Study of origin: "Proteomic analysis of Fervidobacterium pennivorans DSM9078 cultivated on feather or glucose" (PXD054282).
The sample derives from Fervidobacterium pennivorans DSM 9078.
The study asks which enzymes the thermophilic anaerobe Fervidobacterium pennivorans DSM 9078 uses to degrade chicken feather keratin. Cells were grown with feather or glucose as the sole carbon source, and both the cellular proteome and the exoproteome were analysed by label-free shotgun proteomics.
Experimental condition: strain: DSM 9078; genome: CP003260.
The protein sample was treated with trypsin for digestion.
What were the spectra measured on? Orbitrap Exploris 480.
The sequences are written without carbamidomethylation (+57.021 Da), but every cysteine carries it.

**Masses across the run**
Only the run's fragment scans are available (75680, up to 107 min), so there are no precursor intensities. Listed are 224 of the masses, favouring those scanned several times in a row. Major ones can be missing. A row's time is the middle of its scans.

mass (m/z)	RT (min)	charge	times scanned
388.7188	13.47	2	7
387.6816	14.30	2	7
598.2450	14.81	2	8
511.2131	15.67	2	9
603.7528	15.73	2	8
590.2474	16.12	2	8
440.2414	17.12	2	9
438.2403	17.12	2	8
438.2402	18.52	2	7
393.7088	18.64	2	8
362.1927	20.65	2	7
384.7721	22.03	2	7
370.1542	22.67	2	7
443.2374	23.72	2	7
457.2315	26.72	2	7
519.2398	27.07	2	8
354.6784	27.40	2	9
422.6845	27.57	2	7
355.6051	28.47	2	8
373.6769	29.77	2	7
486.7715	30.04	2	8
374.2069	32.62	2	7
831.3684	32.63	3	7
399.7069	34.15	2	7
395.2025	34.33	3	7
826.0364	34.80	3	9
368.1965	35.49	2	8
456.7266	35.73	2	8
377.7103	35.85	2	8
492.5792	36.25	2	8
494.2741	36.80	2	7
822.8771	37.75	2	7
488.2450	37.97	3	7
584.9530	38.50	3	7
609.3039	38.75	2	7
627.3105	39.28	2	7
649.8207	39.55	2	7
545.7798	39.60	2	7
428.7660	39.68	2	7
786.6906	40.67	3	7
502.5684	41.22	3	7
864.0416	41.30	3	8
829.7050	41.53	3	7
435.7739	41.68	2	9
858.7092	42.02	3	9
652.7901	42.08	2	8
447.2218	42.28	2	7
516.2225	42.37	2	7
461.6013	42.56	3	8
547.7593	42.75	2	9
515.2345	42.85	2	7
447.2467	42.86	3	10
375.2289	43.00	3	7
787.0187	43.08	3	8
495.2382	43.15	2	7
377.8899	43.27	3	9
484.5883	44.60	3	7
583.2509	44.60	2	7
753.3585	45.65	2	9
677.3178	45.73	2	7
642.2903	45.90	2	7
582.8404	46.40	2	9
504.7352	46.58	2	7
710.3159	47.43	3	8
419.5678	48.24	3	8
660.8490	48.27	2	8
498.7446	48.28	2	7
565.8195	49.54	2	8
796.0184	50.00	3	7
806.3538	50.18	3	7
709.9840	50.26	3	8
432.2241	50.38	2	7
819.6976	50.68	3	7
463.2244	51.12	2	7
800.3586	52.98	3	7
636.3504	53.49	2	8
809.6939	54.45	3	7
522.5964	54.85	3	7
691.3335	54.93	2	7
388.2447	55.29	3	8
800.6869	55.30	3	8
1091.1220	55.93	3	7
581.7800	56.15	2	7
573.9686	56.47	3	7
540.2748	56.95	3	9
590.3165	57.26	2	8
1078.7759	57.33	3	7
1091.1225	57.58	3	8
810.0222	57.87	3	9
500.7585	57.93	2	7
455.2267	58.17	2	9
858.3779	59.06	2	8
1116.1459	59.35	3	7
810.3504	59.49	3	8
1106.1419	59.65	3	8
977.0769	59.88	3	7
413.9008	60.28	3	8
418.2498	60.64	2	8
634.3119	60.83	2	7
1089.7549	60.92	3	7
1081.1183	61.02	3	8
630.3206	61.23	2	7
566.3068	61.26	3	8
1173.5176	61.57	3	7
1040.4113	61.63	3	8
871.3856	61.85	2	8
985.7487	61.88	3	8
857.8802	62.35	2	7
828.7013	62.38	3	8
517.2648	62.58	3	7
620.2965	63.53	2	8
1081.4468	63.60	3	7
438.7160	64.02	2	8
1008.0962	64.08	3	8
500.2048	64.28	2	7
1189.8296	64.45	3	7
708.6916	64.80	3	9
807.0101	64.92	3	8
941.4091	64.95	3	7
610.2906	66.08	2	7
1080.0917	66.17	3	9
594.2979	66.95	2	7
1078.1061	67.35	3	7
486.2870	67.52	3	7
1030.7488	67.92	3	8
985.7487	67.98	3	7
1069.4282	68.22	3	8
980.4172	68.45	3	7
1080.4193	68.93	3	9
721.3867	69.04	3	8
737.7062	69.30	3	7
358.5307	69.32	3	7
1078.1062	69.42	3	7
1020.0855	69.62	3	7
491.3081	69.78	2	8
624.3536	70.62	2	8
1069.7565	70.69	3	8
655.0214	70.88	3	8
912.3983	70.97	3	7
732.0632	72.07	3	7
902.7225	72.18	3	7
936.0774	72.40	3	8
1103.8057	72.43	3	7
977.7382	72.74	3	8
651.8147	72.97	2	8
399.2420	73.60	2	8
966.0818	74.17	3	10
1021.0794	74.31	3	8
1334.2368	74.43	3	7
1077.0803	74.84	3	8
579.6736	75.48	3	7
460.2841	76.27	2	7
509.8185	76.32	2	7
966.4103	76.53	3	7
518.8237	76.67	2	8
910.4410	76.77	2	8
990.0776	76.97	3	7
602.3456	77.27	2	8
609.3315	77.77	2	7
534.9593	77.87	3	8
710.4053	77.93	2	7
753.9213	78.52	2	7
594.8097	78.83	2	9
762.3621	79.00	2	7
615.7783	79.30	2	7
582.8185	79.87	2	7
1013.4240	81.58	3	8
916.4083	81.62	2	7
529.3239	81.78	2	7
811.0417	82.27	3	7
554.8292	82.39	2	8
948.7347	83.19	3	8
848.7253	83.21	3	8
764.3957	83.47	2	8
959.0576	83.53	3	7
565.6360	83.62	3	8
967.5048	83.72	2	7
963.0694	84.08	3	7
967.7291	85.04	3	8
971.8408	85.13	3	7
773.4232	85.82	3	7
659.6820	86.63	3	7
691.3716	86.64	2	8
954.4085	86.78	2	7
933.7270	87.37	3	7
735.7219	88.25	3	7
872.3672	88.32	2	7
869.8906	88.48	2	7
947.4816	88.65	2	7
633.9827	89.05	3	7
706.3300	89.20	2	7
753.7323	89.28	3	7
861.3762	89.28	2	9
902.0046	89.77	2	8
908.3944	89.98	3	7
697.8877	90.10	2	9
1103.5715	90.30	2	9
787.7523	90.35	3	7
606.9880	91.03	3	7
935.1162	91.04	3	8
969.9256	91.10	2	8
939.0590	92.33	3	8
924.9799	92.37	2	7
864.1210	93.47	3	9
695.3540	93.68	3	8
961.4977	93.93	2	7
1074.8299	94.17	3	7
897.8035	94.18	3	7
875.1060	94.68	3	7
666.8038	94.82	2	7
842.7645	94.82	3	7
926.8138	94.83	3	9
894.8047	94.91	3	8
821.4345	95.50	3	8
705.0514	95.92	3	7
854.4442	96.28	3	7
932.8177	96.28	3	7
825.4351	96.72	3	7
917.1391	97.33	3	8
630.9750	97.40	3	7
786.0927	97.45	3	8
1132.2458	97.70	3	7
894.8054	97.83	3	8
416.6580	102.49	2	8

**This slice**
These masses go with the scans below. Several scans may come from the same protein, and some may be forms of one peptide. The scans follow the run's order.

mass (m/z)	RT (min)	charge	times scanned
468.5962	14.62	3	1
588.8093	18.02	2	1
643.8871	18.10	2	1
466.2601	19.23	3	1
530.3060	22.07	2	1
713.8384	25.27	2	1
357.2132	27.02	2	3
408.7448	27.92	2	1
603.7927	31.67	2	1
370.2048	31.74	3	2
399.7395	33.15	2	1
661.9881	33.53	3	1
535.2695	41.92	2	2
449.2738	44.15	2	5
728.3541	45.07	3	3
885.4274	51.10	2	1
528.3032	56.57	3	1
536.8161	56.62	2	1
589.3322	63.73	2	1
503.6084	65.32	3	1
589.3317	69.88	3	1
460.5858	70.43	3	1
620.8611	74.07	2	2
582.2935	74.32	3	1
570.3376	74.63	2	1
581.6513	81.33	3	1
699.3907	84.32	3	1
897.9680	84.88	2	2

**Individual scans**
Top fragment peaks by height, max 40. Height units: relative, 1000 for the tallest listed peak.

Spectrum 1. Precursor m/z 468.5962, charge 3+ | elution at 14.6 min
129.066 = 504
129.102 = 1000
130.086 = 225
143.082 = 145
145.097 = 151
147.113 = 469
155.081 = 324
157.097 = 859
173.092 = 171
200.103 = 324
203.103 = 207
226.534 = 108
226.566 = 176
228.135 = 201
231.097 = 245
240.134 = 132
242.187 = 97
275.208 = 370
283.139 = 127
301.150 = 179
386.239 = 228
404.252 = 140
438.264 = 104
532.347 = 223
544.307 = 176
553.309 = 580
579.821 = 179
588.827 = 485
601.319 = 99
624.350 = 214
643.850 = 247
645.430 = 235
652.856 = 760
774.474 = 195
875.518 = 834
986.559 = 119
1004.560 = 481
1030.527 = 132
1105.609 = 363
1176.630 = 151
Annotated peaks:
147.113,y1 +K
275.208,y2 +K
404.252,y3 +E
532.347,y4 +K
645.430,y5 +L
774.474,y6 +E
875.518,y7 +T
438.264,y7^2
1004.560,y8 +E
1105.609,y9 +T
553.309,y9^2
588.827,y10^2 +A
624.350,y11^2 +A
652.856,y12^2 +G
157.097,b2 +VG
228.135,b3 +A
130.086,y1-NH3
386.239,y3-H2O
986.559,y8-H2O
544.307,y9-H2O^2
579.821,y10-H2O^2
643.850,y12-H2O^2
129.102,a2
129.066,int. GA
143.082,int. AA
145.097,int. AT-CO
155.081,int. AT-H2O
173.092,int. AT
200.103,int. GAA
203.103,int. TE-CO
231.097,int. TE
242.187,int. LK
301.150,int. GAAT
Call: VGAATETELKEKK (high)

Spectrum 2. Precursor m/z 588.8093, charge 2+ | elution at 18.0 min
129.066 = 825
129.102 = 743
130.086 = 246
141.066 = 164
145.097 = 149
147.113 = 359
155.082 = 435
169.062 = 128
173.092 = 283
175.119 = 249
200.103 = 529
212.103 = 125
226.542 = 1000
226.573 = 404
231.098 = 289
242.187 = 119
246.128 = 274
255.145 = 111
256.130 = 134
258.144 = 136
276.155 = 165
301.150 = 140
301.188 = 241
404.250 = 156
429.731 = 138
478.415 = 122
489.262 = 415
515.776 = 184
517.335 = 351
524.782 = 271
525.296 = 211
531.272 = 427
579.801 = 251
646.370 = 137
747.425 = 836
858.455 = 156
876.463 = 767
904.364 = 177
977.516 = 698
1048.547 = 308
Annotated peaks:
147.113,y1 +K
276.155,y2 +E
404.250,y3 +K
517.335,y4 +L
747.425,y6 +TE
876.463,y7 +E
977.516,y8 +T
489.262,y8^2
1048.547,y9 +A
524.782,y9^2
129.066,b2 +GA
200.103,b3 +A
301.150,b4 +T
129.102,y1-H2O
130.086,y1-NH3
258.144,y2-H2O
858.455,y7-H2O
429.731,y7-H2O^2
515.776,y9-H2O^2
579.801,p-H2O^2
145.097,int. AT-CO
155.082,int. AT-H2O
173.092,int. AT
231.098,int. TE
242.187,int. LK
Call: GAATETELKEK (high)

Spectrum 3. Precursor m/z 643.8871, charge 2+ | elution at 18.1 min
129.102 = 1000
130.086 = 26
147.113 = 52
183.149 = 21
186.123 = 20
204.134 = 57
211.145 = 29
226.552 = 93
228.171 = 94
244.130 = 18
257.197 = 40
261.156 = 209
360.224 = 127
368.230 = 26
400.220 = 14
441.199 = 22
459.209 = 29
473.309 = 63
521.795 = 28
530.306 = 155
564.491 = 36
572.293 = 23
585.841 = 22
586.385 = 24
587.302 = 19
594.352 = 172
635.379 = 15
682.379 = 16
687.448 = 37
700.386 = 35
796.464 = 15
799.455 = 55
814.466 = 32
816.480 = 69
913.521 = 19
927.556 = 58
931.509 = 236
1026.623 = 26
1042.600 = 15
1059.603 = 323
Annotated peaks:
147.113,y1 +K
204.134,y2 +G
261.156,y3 +G
360.224,y4 +V
473.309,y5 +I
816.480,y8 +ETI
931.509,y9 +D
1059.603,y10 +K
530.306,y10^2
594.352,y11^2 +K
228.171,b2 +VK
814.466,b7
927.556,b8 +I
1026.623,b9 +V
129.102,y1-H2O
130.086,y1-NH3
186.123,y2-H2O
244.130,y3-NH3
799.455,y8-NH3
521.795,y10-NH3^2
585.841,y11-NH3^2
211.145,b2-NH3
635.379,p-NH3^2
257.197,int. KK
459.209,int. DETI
Call: VKKDETIIVGGK (high)

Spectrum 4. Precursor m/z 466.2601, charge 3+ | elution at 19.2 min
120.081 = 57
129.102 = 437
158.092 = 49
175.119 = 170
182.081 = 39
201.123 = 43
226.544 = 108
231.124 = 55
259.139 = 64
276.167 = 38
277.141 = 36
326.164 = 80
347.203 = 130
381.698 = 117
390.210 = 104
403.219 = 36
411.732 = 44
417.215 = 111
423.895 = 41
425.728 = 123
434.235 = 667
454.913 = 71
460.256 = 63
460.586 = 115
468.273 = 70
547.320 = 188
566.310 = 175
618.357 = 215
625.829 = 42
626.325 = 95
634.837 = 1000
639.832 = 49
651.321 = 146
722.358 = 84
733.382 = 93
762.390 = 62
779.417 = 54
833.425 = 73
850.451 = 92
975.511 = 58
Annotated peaks:
175.119,y1 +R
276.167,y2 +T
347.203,y3 +A
434.235,y4 +S
547.320,y5 +L
618.357,y6 +A
733.382,y7 +D
975.511,y9 +IE
566.310,y10^2 +R
634.837,y11^2 +H
779.417,b6
390.210,b6^2
850.451,b7 +A
425.728,b7^2
158.092,y1-NH3
259.139,y2-NH3
625.829,y11-H2O^2
626.325,y11-NH3^2
762.390,b6-NH3
381.698,b6-NH3^2
833.425,b7-NH3
460.256,p-H2O^3
460.586,p-NH3^3
201.123,int. LS
Call: KHRIEDALSATR (high)

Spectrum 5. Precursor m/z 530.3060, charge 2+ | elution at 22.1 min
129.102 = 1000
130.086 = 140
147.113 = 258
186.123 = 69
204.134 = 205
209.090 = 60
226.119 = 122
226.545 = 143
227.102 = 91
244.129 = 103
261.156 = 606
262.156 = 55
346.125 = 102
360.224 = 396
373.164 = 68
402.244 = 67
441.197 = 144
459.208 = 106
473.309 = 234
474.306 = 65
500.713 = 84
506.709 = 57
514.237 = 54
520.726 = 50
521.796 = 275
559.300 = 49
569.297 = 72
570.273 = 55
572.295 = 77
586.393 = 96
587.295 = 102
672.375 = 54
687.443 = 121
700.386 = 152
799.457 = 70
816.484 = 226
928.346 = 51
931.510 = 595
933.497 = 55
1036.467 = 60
Compared with scan 3, the neutral mass is about 227.16 Da lighter. Shared peaks include scan 3's y1, y2, y3, y4, y5, y8 and y9. Shifted by that mass: scan 3's b8 to 700.386 (b6 here), b9 to 799.457 (b7 here).
Annotated peaks:
147.113,y1 +K
204.134,y2 +G
261.156,y3 +G
360.224,y4 +V
473.309,y5 +I
586.393,y6 +I
687.443,y7 +T
816.484,y8 +E
931.510,y9 +D
244.129,b2 +KD
700.386,b6
799.457,b7 +V
129.102,y1-H2O
130.086,y1-NH3
186.123,y2-H2O
226.119,b2-H2O
227.102,b2-NH3
569.297,b5-H2O
570.273,b5-NH3
521.796,p-NH3^2
346.125,int. DET
459.208,int. DETI
Call: KDETIIVGGK (high)

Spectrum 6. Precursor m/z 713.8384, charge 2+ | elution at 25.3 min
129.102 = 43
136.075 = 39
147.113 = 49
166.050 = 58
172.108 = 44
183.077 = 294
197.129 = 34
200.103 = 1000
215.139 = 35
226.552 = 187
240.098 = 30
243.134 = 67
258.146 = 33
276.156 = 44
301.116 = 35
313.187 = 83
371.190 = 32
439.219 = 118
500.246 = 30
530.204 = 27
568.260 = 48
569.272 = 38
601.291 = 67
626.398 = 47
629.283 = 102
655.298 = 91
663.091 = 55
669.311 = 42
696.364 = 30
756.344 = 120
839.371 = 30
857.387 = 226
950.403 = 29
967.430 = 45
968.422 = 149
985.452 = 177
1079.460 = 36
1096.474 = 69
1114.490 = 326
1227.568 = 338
Annotated peaks:
147.113,y1 +K
276.156,y2 +E
439.219,y3 +Y
568.260,y4 +E
655.298,y5 +S
756.344,y6 +T
857.387,y7 +T
985.452,y8 +Q
1114.490,y9 +E
1227.568,y10 +I
200.103,b2 +AQ
313.187,b3 +I
129.102,y1-H2O
258.146,y2-H2O
839.371,y7-H2O
967.430,y8-H2O
968.422,y8-NH3
1096.474,y9-H2O
669.311,y11-H2O^2
183.077,b2-NH3
172.108,a2
215.139,int. IE-CO
243.134,int. IE
371.190,int. QIE
136.075,Imm-Y
Call: AQIEQTTSEYEK (high)

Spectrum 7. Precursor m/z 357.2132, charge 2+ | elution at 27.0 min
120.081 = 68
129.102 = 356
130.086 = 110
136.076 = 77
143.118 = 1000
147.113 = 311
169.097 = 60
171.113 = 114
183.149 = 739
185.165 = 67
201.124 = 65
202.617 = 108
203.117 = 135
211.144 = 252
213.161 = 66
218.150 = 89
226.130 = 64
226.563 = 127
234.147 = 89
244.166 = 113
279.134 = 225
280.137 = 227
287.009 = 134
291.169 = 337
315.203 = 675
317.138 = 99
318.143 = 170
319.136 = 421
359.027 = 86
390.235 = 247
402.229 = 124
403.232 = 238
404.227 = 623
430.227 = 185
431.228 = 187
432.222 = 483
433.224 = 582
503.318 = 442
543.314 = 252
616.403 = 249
Annotated peaks:
147.113,y1 +K
218.150,y2 +A
315.203,y3 +P
430.227,y4 +D
543.314,y5 +I
171.113,b2 +GI
129.102,y1-H2O
130.086,y1-NH3
201.124,y2-NH3
143.118,a2
Call: GIIDPAK (fairly high)

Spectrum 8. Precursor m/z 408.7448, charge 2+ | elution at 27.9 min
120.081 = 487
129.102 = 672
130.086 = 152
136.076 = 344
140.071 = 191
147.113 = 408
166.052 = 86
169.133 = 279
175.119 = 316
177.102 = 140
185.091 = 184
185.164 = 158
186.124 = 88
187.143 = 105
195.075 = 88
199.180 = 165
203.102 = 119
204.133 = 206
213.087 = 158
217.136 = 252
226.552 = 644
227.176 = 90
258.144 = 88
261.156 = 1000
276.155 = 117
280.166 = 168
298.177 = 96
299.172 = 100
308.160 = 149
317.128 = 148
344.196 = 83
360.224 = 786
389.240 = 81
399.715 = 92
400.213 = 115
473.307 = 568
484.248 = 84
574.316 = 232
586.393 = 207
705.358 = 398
Against scan 5, the neutral mass is about 243.12 Da lighter. Recurring here: scan 5's y1, y2, y3, y4, y5 and y6.
Annotated peaks:
147.113,y1 +K
204.133,y2 +G
261.156,y3 +G
360.224,y4 +V
473.307,y5 +I
586.393,y6 +I
129.102,y1-H2O
130.086,y1-NH3
186.124,y2-H2O
213.087,b2-H2O
203.102,a2
Call: ETIIVGGK (high)

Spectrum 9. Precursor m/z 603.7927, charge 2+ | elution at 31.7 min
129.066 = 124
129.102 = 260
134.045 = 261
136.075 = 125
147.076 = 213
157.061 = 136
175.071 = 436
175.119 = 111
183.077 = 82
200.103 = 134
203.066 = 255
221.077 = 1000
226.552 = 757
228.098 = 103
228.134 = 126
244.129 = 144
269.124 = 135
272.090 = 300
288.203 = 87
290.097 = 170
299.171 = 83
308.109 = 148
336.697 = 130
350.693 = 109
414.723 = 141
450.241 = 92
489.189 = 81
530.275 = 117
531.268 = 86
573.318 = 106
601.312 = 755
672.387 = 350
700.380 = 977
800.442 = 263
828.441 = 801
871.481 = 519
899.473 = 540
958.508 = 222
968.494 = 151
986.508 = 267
Annotated peaks: nothing assigned
Call: not identified

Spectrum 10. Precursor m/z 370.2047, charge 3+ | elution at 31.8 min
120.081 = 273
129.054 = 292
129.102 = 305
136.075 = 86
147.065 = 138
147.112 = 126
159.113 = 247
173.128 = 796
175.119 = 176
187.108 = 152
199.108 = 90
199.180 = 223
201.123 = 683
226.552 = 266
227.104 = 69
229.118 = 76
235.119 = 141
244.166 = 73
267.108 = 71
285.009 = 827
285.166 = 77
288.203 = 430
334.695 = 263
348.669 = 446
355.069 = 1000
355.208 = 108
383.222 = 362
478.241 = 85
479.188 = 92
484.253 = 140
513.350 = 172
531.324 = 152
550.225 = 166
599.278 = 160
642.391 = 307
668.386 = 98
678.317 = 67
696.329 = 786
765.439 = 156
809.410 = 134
Annotated peaks:
147.112,y1 +K
355.208,y3 +HA
484.253,y4 +E
599.278,y5 +D
696.329,y6 +P
348.669,y6^2
809.410,y7 +L
187.108,b2 +VS
129.102,y1-H2O
201.123,y2-NH3
678.317,y6-H2O
159.113,a2
479.188,int. PDEH
550.225,int. PDEHA
Call: VSILPDEHAK (high)

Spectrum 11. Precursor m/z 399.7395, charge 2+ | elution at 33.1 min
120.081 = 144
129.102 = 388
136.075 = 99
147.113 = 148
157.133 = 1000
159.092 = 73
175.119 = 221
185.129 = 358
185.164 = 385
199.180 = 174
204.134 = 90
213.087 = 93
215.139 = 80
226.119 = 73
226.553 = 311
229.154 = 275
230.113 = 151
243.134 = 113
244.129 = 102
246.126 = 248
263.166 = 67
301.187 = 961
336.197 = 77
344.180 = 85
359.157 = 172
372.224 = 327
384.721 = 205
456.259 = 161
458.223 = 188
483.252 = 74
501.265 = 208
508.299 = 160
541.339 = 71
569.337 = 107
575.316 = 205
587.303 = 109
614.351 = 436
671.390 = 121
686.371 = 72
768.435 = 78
Annotated peaks: nothing assigned
Call: unassigned

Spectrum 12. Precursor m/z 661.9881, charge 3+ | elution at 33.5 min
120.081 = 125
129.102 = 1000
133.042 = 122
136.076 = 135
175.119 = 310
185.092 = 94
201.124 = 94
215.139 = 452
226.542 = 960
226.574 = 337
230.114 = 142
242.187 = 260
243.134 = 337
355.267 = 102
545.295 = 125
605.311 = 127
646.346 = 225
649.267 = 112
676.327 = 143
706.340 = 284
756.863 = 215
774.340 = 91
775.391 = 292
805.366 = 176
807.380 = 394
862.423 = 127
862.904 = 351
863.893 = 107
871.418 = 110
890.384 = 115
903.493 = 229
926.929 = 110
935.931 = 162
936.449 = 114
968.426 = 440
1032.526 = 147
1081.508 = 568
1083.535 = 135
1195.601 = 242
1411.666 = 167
Annotated peaks:
175.119,y1 +R
545.295,y4 +LQE
646.346,y5 +T
775.391,y6 +E
903.493,y7 +K
1032.526,y8 +E
1195.601,y9 +Y
1411.666,y11 +SE
706.340,y11^2
756.863,y12^2 +T
807.380,y13^2 +T
871.418,y14^2 +Q
935.931,y15^2 +E
243.134,b2 +IE
862.423,y14-H2O^2
862.904,y14-NH3^2
926.929,y15-H2O^2
215.139,a2
230.114,int. QT
136.076,Imm-Y
Call: IEQTTSEYEKETLQER (high)

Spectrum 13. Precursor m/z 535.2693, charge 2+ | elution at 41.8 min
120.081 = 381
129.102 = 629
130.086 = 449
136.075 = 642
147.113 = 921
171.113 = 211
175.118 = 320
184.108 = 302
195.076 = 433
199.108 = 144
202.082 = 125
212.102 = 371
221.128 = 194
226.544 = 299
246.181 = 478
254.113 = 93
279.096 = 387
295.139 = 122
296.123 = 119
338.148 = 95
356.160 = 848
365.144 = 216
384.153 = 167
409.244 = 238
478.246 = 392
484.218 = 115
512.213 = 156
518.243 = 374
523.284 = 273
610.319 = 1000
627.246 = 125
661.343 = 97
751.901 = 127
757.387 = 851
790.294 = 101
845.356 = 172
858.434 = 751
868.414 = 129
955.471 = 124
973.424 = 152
Annotated peaks:
147.113,y1 +K
246.181,y2 +V
409.244,y3 +Y
523.284,y4 +N
610.319,y5 +S
757.387,y6 +F
858.434,y7 +T
478.246,y8^2 +P
212.102,b2 +NP
129.102,y1-H2O
130.086,y1-NH3
195.076,b2-NH3
295.139,b3-H2O
296.123,b3-NH3
184.108,a2
171.113,int. PT-CO
199.108,int. PT
202.082,int. SN
365.144,int. SNY
512.213,int. FSNY
120.081,Imm-F
136.075,Imm-Y
Call: NPTFSNYVK (high)

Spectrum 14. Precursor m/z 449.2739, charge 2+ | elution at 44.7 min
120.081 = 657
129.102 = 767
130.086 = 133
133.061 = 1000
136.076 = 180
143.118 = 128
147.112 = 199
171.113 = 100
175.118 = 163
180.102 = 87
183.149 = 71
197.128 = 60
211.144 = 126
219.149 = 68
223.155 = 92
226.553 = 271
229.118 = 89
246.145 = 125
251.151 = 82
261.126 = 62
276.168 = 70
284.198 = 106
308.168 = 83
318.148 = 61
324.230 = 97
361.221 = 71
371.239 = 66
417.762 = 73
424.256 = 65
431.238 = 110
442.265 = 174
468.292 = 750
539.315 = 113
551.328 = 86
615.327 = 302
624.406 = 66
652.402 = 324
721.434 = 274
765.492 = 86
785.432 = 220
Annotated peaks:
133.061,y1 +N
246.145,y2 +L
442.265,b4
539.315,b5 +P
652.402,b6 +L
765.492,b7 +L
229.118,y2-NH3
424.256,b4-H2O
624.406,a6
324.230,int. PLL
Call: KAIEPLLN (fairly high)

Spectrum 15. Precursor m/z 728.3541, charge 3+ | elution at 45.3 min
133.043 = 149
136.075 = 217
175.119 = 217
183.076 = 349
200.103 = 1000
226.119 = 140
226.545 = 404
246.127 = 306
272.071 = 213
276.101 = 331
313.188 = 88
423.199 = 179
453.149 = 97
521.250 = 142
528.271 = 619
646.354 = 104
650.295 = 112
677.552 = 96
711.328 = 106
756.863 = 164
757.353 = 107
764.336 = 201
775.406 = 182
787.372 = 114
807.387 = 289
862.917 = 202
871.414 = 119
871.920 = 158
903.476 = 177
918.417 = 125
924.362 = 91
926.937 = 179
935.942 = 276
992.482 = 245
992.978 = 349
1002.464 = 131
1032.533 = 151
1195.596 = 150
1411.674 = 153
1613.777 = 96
Against scan 12, this peptide measures about 199.10 Da heavier. The peaks in common include that scan's y5, y8, y9, y11, y12^2, y13^2, y14^2 and y15^2.
Annotated peaks:
175.119,y1 +R
646.354,y5
1032.533,y8 +EKE
1195.596,y9 +Y
1411.674,y11 +SE
756.863,y12^2 +T
1613.777,y13 +T
807.387,y13^2
871.414,y14^2 +Q
935.942,y15^2 +E
992.482,y16^2 +I
200.103,b2 +AQ
313.188,b3 +I
926.937,y15-H2O^2
183.076,b2-NH3
136.075,Imm-Y
871.920,y14^2 13C
992.978,y16^2 13C
Call: AQIEQTTSEYEKETLQER (high)

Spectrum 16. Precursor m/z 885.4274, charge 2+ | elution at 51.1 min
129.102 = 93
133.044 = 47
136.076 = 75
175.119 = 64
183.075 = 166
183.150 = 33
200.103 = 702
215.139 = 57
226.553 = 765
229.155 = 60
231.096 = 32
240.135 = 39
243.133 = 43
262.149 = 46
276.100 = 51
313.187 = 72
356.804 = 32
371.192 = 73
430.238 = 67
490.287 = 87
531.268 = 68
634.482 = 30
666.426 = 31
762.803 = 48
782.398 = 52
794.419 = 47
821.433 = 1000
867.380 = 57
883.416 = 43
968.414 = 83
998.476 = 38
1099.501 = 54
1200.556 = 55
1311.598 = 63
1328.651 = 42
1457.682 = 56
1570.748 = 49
Compared with scan 6, this peptide measures about 343.18 Da heavier. Recurring here: that scan's b2 and b3. Shifted by that mass: that scan's y1 to 490.287 (y4 here), y3 to 782.398 (y6 here), y5 to 998.476 (y8 here), y6 to 1099.501 (y9 here), y7 to 1200.556 (y10 here).
Annotated peaks:
490.287,y4
782.398,y6 +YE
998.476,y8 +SE
1099.501,y9 +T
1200.556,y10 +T
1457.682,y12 +EQ
1570.748,y13 +I
200.103,b2 +AQ
313.187,b3 +I
215.139,y2-H2O
1311.598,y11-NH3
183.075,b2-NH3
371.192,int. QIE
136.076,Imm-Y
Call: AQIEQTTSEYEKETL (high)

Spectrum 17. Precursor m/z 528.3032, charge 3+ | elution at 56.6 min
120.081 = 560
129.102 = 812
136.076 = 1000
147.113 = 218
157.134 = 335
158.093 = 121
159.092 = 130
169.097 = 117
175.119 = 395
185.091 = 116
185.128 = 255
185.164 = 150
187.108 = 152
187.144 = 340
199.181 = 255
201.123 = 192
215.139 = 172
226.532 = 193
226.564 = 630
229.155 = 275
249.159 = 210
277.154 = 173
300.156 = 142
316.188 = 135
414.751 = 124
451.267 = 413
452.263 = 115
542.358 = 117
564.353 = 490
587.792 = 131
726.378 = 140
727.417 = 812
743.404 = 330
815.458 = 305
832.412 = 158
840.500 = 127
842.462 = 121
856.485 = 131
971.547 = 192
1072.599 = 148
Annotated peaks:
175.119,y1 +R
451.267,y3 +YI
564.353,y4 +I
727.417,y5 +Y
840.500,y6 +I
129.102,b2^2 +KK
743.404,b7
856.485,b8 +I
158.093,y1-NH3
726.378,b7-NH3
201.123,int. SL
249.159,int. IY-CO
277.154,int. IY
136.076,Imm-Y
Call: KKDSLGNIYIYIR (high)

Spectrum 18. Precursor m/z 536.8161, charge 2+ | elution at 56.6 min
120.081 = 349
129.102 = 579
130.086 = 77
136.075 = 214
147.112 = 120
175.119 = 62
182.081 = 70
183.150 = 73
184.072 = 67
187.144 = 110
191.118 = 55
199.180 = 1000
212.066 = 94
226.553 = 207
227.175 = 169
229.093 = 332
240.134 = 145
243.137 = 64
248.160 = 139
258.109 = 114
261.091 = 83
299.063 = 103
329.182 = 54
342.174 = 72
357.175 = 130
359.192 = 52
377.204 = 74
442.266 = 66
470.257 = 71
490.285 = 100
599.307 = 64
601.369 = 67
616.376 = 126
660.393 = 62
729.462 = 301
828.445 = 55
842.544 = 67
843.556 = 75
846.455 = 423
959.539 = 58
Annotated peaks:
248.160,y2 +KT
377.204,y3 +E
490.285,y4 +L
660.393,y6 +AV
846.455,y8 +GE
959.539,y9 +I
227.175,b2 +LI
359.192,y3-H2O
828.445,y8-H2O
199.180,a2
258.109,int. GEA
357.175,int. GEAV
Call: LIGEAVLEKT (high)

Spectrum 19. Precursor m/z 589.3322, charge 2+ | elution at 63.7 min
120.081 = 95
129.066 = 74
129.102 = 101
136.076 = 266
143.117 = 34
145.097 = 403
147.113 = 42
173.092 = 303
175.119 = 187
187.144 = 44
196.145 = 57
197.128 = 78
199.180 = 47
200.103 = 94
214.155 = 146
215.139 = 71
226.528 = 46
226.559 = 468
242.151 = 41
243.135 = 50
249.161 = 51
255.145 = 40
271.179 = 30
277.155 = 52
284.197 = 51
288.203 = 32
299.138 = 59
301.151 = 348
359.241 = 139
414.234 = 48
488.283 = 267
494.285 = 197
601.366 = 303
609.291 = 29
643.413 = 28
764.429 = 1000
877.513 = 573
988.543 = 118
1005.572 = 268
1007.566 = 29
Annotated peaks:
175.119,y1 +R
288.203,y2 +L
359.241,y3 +A
488.283,y4 +E
601.366,y5 +I
764.429,y6 +Y
877.513,y7 +I
1005.572,y8 +Q
173.092,b2 +TA
301.151,b3 +Q
414.234,b4 +I
271.179,y2-NH3
988.543,y8-NH3
494.285,y8-H2O^2
145.097,a2
200.103,int. AQ
214.155,int. QI-CO
215.139,int. IE-CO
242.151,int. QI
243.135,int. IE
249.161,int. IY-CO
277.155,int. IY
136.076,Imm-Y
Call: TAQIYIEALR (high)

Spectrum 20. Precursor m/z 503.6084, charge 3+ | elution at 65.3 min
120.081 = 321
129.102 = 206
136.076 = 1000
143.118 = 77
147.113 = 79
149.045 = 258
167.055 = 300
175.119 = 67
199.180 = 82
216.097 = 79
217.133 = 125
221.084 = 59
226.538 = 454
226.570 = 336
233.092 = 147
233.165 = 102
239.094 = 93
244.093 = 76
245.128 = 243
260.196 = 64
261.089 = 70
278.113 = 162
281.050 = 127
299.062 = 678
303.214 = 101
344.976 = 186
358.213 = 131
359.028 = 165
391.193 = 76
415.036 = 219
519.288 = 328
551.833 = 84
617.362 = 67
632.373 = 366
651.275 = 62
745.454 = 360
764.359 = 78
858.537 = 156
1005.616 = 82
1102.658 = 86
Annotated peaks:
147.113,y1 +K
303.214,y2 +R
519.288,y4 +TD
632.373,y5 +I
745.454,y6 +L
858.537,y7 +I
1102.658,y9 +PF
551.833,y9^2
278.113,b2 +YN
651.275,b5 +EPF
764.359,b6 +I
129.102,y1-H2O
261.089,b2-NH3
216.097,int. NE-CO
217.133,int. PF-CO
244.093,int. NE
245.128,int. PF
358.213,int. PFI
120.081,Imm-F
136.076,Imm-Y
Call: YNEPFILITDRK (high)

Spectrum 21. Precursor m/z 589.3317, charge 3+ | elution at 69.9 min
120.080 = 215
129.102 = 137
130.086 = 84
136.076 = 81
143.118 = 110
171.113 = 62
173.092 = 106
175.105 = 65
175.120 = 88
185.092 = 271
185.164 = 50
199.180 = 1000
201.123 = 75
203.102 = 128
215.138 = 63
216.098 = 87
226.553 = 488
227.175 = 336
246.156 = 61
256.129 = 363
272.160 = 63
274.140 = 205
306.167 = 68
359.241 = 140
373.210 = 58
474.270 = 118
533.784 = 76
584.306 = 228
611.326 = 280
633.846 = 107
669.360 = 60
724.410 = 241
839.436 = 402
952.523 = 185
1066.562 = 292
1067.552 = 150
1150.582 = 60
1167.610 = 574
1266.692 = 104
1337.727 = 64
Annotated peaks:
175.120,y1 +R
246.156,y2 +A
359.241,y3 +I
474.270,y4 +D
611.326,y5 +H
306.167,y5^2
724.410,y6 +I
839.436,y7 +D
952.523,y8 +L
1066.562,y9 +N
533.784,y9^2
1167.610,y10 +T
584.306,y10^2
1266.692,y11 +V
633.846,y11^2
1337.727,y12 +A
669.360,y12^2
227.175,b2 +II
1150.582,y10-NH3
199.180,a2
143.118,int. AV-CO
171.113,int. AV
173.092,int. TA
185.092,int. TT-H2O
201.123,int. VT
203.102,int. TT
215.138,int. IT
216.098,int. TN
256.129,int. TTA-H2O
272.160,int. TAV
274.140,int. TTA
373.210,int. TTAV
Call: IITTAVTNLDIHDIAR (high)

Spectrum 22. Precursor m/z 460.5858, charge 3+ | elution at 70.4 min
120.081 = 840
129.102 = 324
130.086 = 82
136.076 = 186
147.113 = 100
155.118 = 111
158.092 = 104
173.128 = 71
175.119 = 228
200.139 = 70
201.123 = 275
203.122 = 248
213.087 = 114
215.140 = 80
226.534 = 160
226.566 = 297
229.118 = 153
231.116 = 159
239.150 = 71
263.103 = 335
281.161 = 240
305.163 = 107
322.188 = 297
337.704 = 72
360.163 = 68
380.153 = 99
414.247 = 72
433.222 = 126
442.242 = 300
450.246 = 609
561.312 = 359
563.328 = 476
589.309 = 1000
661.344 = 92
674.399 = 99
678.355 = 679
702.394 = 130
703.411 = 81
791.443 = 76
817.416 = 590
Annotated peaks:
175.119,y1 +R
322.188,y2 +F
450.246,y3 +Q
563.328,y4 +I
678.355,y5 +D
791.443,y6 +L
442.242,b4
589.309,b5 +F
702.394,b6 +L
817.416,b7 +D
158.092,y1-NH3
305.163,y2-NH3
433.222,y3-NH3
239.150,b2-NH3
120.081,b2-NH3^2
414.247,a4
561.312,a5
674.399,a6
201.123,int. LD-CO
229.118,int. LD
Call: VRDAFLDIQFR (high)

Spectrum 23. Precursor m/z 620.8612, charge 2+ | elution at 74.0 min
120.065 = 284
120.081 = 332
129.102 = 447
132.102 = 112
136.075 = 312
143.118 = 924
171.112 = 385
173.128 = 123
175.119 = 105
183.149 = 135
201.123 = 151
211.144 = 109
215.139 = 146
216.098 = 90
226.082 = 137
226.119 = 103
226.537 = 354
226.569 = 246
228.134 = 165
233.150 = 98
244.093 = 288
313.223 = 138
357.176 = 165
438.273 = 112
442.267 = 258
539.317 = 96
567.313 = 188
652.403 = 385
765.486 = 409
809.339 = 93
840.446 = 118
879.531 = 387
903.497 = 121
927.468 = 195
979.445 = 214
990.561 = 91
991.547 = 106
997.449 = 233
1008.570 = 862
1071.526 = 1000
Compared with scan 14, this peptide measures about 343.17 Da heavier. Shared peaks include scan 14's b4, b5, b6 and b7.
Annotated peaks:
120.065,y1 +T
233.150,y2 +L
313.223,b3 +KAI
442.267,b4 +E
539.317,b5 +P
652.403,b6 +L
765.486,b7 +L
879.531,b8 +N
1008.570,b9 +E
215.139,y2-H2O
990.561,b9-H2O
991.547,b9-NH3
357.176,int. LNE
438.273,int. PLLN
567.313,int. PLLNE
Call: KAIEPLLNELT (high)

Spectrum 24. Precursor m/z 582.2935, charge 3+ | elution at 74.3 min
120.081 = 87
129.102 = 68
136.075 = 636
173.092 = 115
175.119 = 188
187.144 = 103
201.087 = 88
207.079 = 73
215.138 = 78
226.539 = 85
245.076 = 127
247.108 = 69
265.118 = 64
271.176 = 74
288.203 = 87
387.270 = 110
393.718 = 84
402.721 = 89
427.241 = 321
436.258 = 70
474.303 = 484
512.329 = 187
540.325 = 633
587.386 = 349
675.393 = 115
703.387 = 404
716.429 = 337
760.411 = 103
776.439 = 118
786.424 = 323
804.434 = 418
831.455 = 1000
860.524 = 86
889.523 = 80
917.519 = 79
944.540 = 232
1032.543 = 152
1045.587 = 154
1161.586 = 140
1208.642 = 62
Annotated peaks:
175.119,y1 +R
201.087,b2 +AE
173.092,a2
136.075,Imm-Y
Call: AEELVQHIQDLYMR (low)

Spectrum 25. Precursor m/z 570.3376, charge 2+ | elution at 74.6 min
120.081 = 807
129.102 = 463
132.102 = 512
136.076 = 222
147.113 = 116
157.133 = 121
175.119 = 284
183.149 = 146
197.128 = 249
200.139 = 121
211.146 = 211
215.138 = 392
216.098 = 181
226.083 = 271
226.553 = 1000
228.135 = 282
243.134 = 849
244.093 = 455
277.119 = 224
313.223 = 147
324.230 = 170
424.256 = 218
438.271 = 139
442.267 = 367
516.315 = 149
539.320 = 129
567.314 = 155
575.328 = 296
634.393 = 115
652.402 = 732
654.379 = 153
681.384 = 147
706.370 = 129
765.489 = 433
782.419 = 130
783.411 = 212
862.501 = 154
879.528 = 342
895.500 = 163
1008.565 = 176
Against scan 23, the neutral mass is about 101.05 Da lighter. Shared peaks include that scan's b3, b4, b5, b6, b7, b8 and b9. Shifted by that mass: that scan's y2 to 132.102 (y1 here).
Annotated peaks:
132.102,y1 +L
200.139,b2 +KA
313.223,b3 +I
442.267,b4 +E
539.320,b5 +P
652.402,b6 +L
765.489,b7 +L
879.528,b8 +N
1008.565,b9 +E
243.134,y2-H2O
681.384,y6-NH3
424.256,b4-H2O
634.393,b6-H2O
862.501,b8-NH3
324.230,int. PLL
438.271,int. PLLN
567.314,int. PLLNE
Call: KAIEPLLNEL (high)

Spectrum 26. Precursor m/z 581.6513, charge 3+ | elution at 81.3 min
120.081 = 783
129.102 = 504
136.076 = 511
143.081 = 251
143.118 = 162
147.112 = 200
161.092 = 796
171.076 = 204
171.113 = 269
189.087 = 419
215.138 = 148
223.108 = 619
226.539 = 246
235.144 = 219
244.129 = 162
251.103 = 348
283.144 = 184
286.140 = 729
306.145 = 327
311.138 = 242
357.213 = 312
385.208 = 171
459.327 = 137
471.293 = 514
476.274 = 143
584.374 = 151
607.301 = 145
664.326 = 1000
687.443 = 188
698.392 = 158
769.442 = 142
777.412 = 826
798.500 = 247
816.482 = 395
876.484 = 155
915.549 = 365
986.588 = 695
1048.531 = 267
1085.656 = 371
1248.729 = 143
Annotated peaks: nothing assigned
Call: not identified
Several fragments fit a peptide of similar m/z: LGDVLGMGLMR, charge 2, m/z 581.31; its peaks: b2 171.113, b3 286.140, b4 385.208, y5 607.301, y6 664.326, y7 777.412, y8 876.484, y10 1048.531

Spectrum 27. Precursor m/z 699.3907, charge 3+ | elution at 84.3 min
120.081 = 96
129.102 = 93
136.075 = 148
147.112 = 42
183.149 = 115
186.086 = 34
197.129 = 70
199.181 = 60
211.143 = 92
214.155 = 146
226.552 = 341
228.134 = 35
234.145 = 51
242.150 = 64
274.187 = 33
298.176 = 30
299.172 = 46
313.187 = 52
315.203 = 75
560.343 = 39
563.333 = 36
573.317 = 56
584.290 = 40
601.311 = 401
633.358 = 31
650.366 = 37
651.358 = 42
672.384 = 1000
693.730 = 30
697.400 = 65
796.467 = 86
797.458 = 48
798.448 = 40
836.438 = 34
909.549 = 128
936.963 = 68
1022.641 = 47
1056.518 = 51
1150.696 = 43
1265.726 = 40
Annotated peaks:
147.112,y1 +K
234.145,y2 +S
560.343,y5 +NVL
697.400,y6 +H
796.467,y7 +V
909.549,y8 +I
1022.641,y9 +I
1150.696,y11 +GA
1265.726,y12 +D
633.358,y12^2
242.150,b2 +QI
313.187,b3 +A
129.102,y1-H2O
650.366,b7-H2O
1056.518,b11-H2O
214.155,a2
299.172,int. ALN
136.075,Imm-Y
Call: QIALNAGYDGAIIVHNVLSK (high)

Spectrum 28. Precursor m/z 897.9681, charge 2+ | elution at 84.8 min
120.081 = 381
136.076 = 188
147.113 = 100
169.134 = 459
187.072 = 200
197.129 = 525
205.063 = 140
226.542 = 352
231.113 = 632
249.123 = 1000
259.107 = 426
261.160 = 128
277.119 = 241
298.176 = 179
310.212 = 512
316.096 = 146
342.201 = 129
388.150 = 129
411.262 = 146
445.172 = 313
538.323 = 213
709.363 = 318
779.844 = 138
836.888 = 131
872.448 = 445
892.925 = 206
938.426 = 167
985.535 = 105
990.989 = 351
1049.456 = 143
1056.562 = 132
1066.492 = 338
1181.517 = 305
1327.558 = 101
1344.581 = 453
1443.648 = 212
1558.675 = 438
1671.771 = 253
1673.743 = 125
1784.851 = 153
Annotated peaks:
872.448,y8
985.535,y9 +L
1056.562,y10 +A
261.160,b2 +LF
709.363,y13-H2O^2
120.081,Imm-F
136.076,Imm-Y
Call: LFVSEYALPGTEELAR (fairly high)
Likely interfering peptide: EFEGM(+15.99)TPVLIDVYDQNDNRYEK, charge 3, m/z 897.74; its peaks: y1 147.113, b2 277.119, y7 938.426, y8 1066.492, y9 1181.517, y10 1344.581, y11 1443.648, y12 1558.675, y13 1671.771, y14 1784.851

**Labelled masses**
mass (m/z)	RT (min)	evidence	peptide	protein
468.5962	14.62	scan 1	VGAATETELKEKK	groEL
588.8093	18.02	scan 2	GAATETELKEK	groEL
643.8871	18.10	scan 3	VKKDETIIVGGK	groEL
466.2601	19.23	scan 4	KHRIEDALSATR	groEL
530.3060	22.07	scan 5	KDETIIVGGK	groEL
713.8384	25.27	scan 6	AQIEQTTSEYEK	groEL
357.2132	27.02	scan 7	GIIDPAK	groEL
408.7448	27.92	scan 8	ETIIVGGK	groEL
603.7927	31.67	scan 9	unlabelled	-
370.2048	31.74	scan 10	VSILPDEHAK	Ribulose-5-phosphate 4-epimerase-like epimerase or aldolase (H9UBR6)
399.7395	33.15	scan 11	unlabelled	-
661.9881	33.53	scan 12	IEQTTSEYEKETLQER	groEL
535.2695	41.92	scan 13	NPTFSNYVK	Carbohydrate ABC transporter membrane protein 2, CUT1 family (H9UAV1)
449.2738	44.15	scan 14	KAIEPLLN	groEL
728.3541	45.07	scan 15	AQIEQTTSEYEKETLQER	groEL
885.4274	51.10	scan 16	AQIEQTTSEYEKETL	groEL
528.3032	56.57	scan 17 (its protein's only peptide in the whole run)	KKDSLGNIYIYIR	Redox protein, regulator of disulfide bond formation (H9UBP9) (rests on one peptide)
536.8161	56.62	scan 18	LIGEAVLEKT	tRNA (guanine-N(1)-)-methyltransferase C-terminal domain-containing protein (H9UBZ4)
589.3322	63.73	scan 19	TAQIYIEALR	Ribulose-5-phosphate 4-epimerase-like epimerase or aldolase (H9UBR6)
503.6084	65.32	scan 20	YNEPFILITDRK	groEL
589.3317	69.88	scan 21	IITTAVTNLDIHDIAR	tRNA (guanine-N(1)-)-methyltransferase C-terminal domain-containing protein (H9UBZ4)
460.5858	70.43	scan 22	VRDAFLDIQFR	Flagellar hook-associated protein 1 (H9UEU0)
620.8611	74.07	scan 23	KAIEPLLNELT	groEL
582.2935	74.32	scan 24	AEELVQHIQDLYMR (uncertain)	Flagellar hook-associated protein 1 (H9UEU0), if the peptide is right
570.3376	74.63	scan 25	KAIEPLLNEL	groEL
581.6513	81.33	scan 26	unlabelled	-
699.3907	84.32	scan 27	QIALNAGYDGAIIVHNVLSK	groEL
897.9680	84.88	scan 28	LFVSEYALPGTEELAR	Ribulose-5-phosphate 4-epimerase-like epimerase or aldolase (H9UBR6)

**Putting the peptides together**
- Scans 1, 2, 3, 4, 5, 6, 7, 8, 12, 14, 15, 16, 20, 23, 25 and 27: 16 peptides of Chaperonin GroEL (groEL, H9U9J6). These scans cover residues 213-224, 323-334, 349-366, 379-402, 422-432, 452-471 and 492-498 of its 538 residues.
- Scans 10, 19 and 28: 3 peptides of Ribulose-5-phosphate 4-epimerase-like epimerase or aldolase (Ferpe_0843, H9UBR6). These scans cover residues 136-151, 190-199 and 203-212 of its 225 residues.
- Scans 18 and 21: 2 peptides of tRNA (guanine-N(1)-)-methyltransferase C-terminal domain-containing protein (Ferpe_0926, H9UBZ4). These scans cover residues 21-36 and 183-192 of its 194 residues.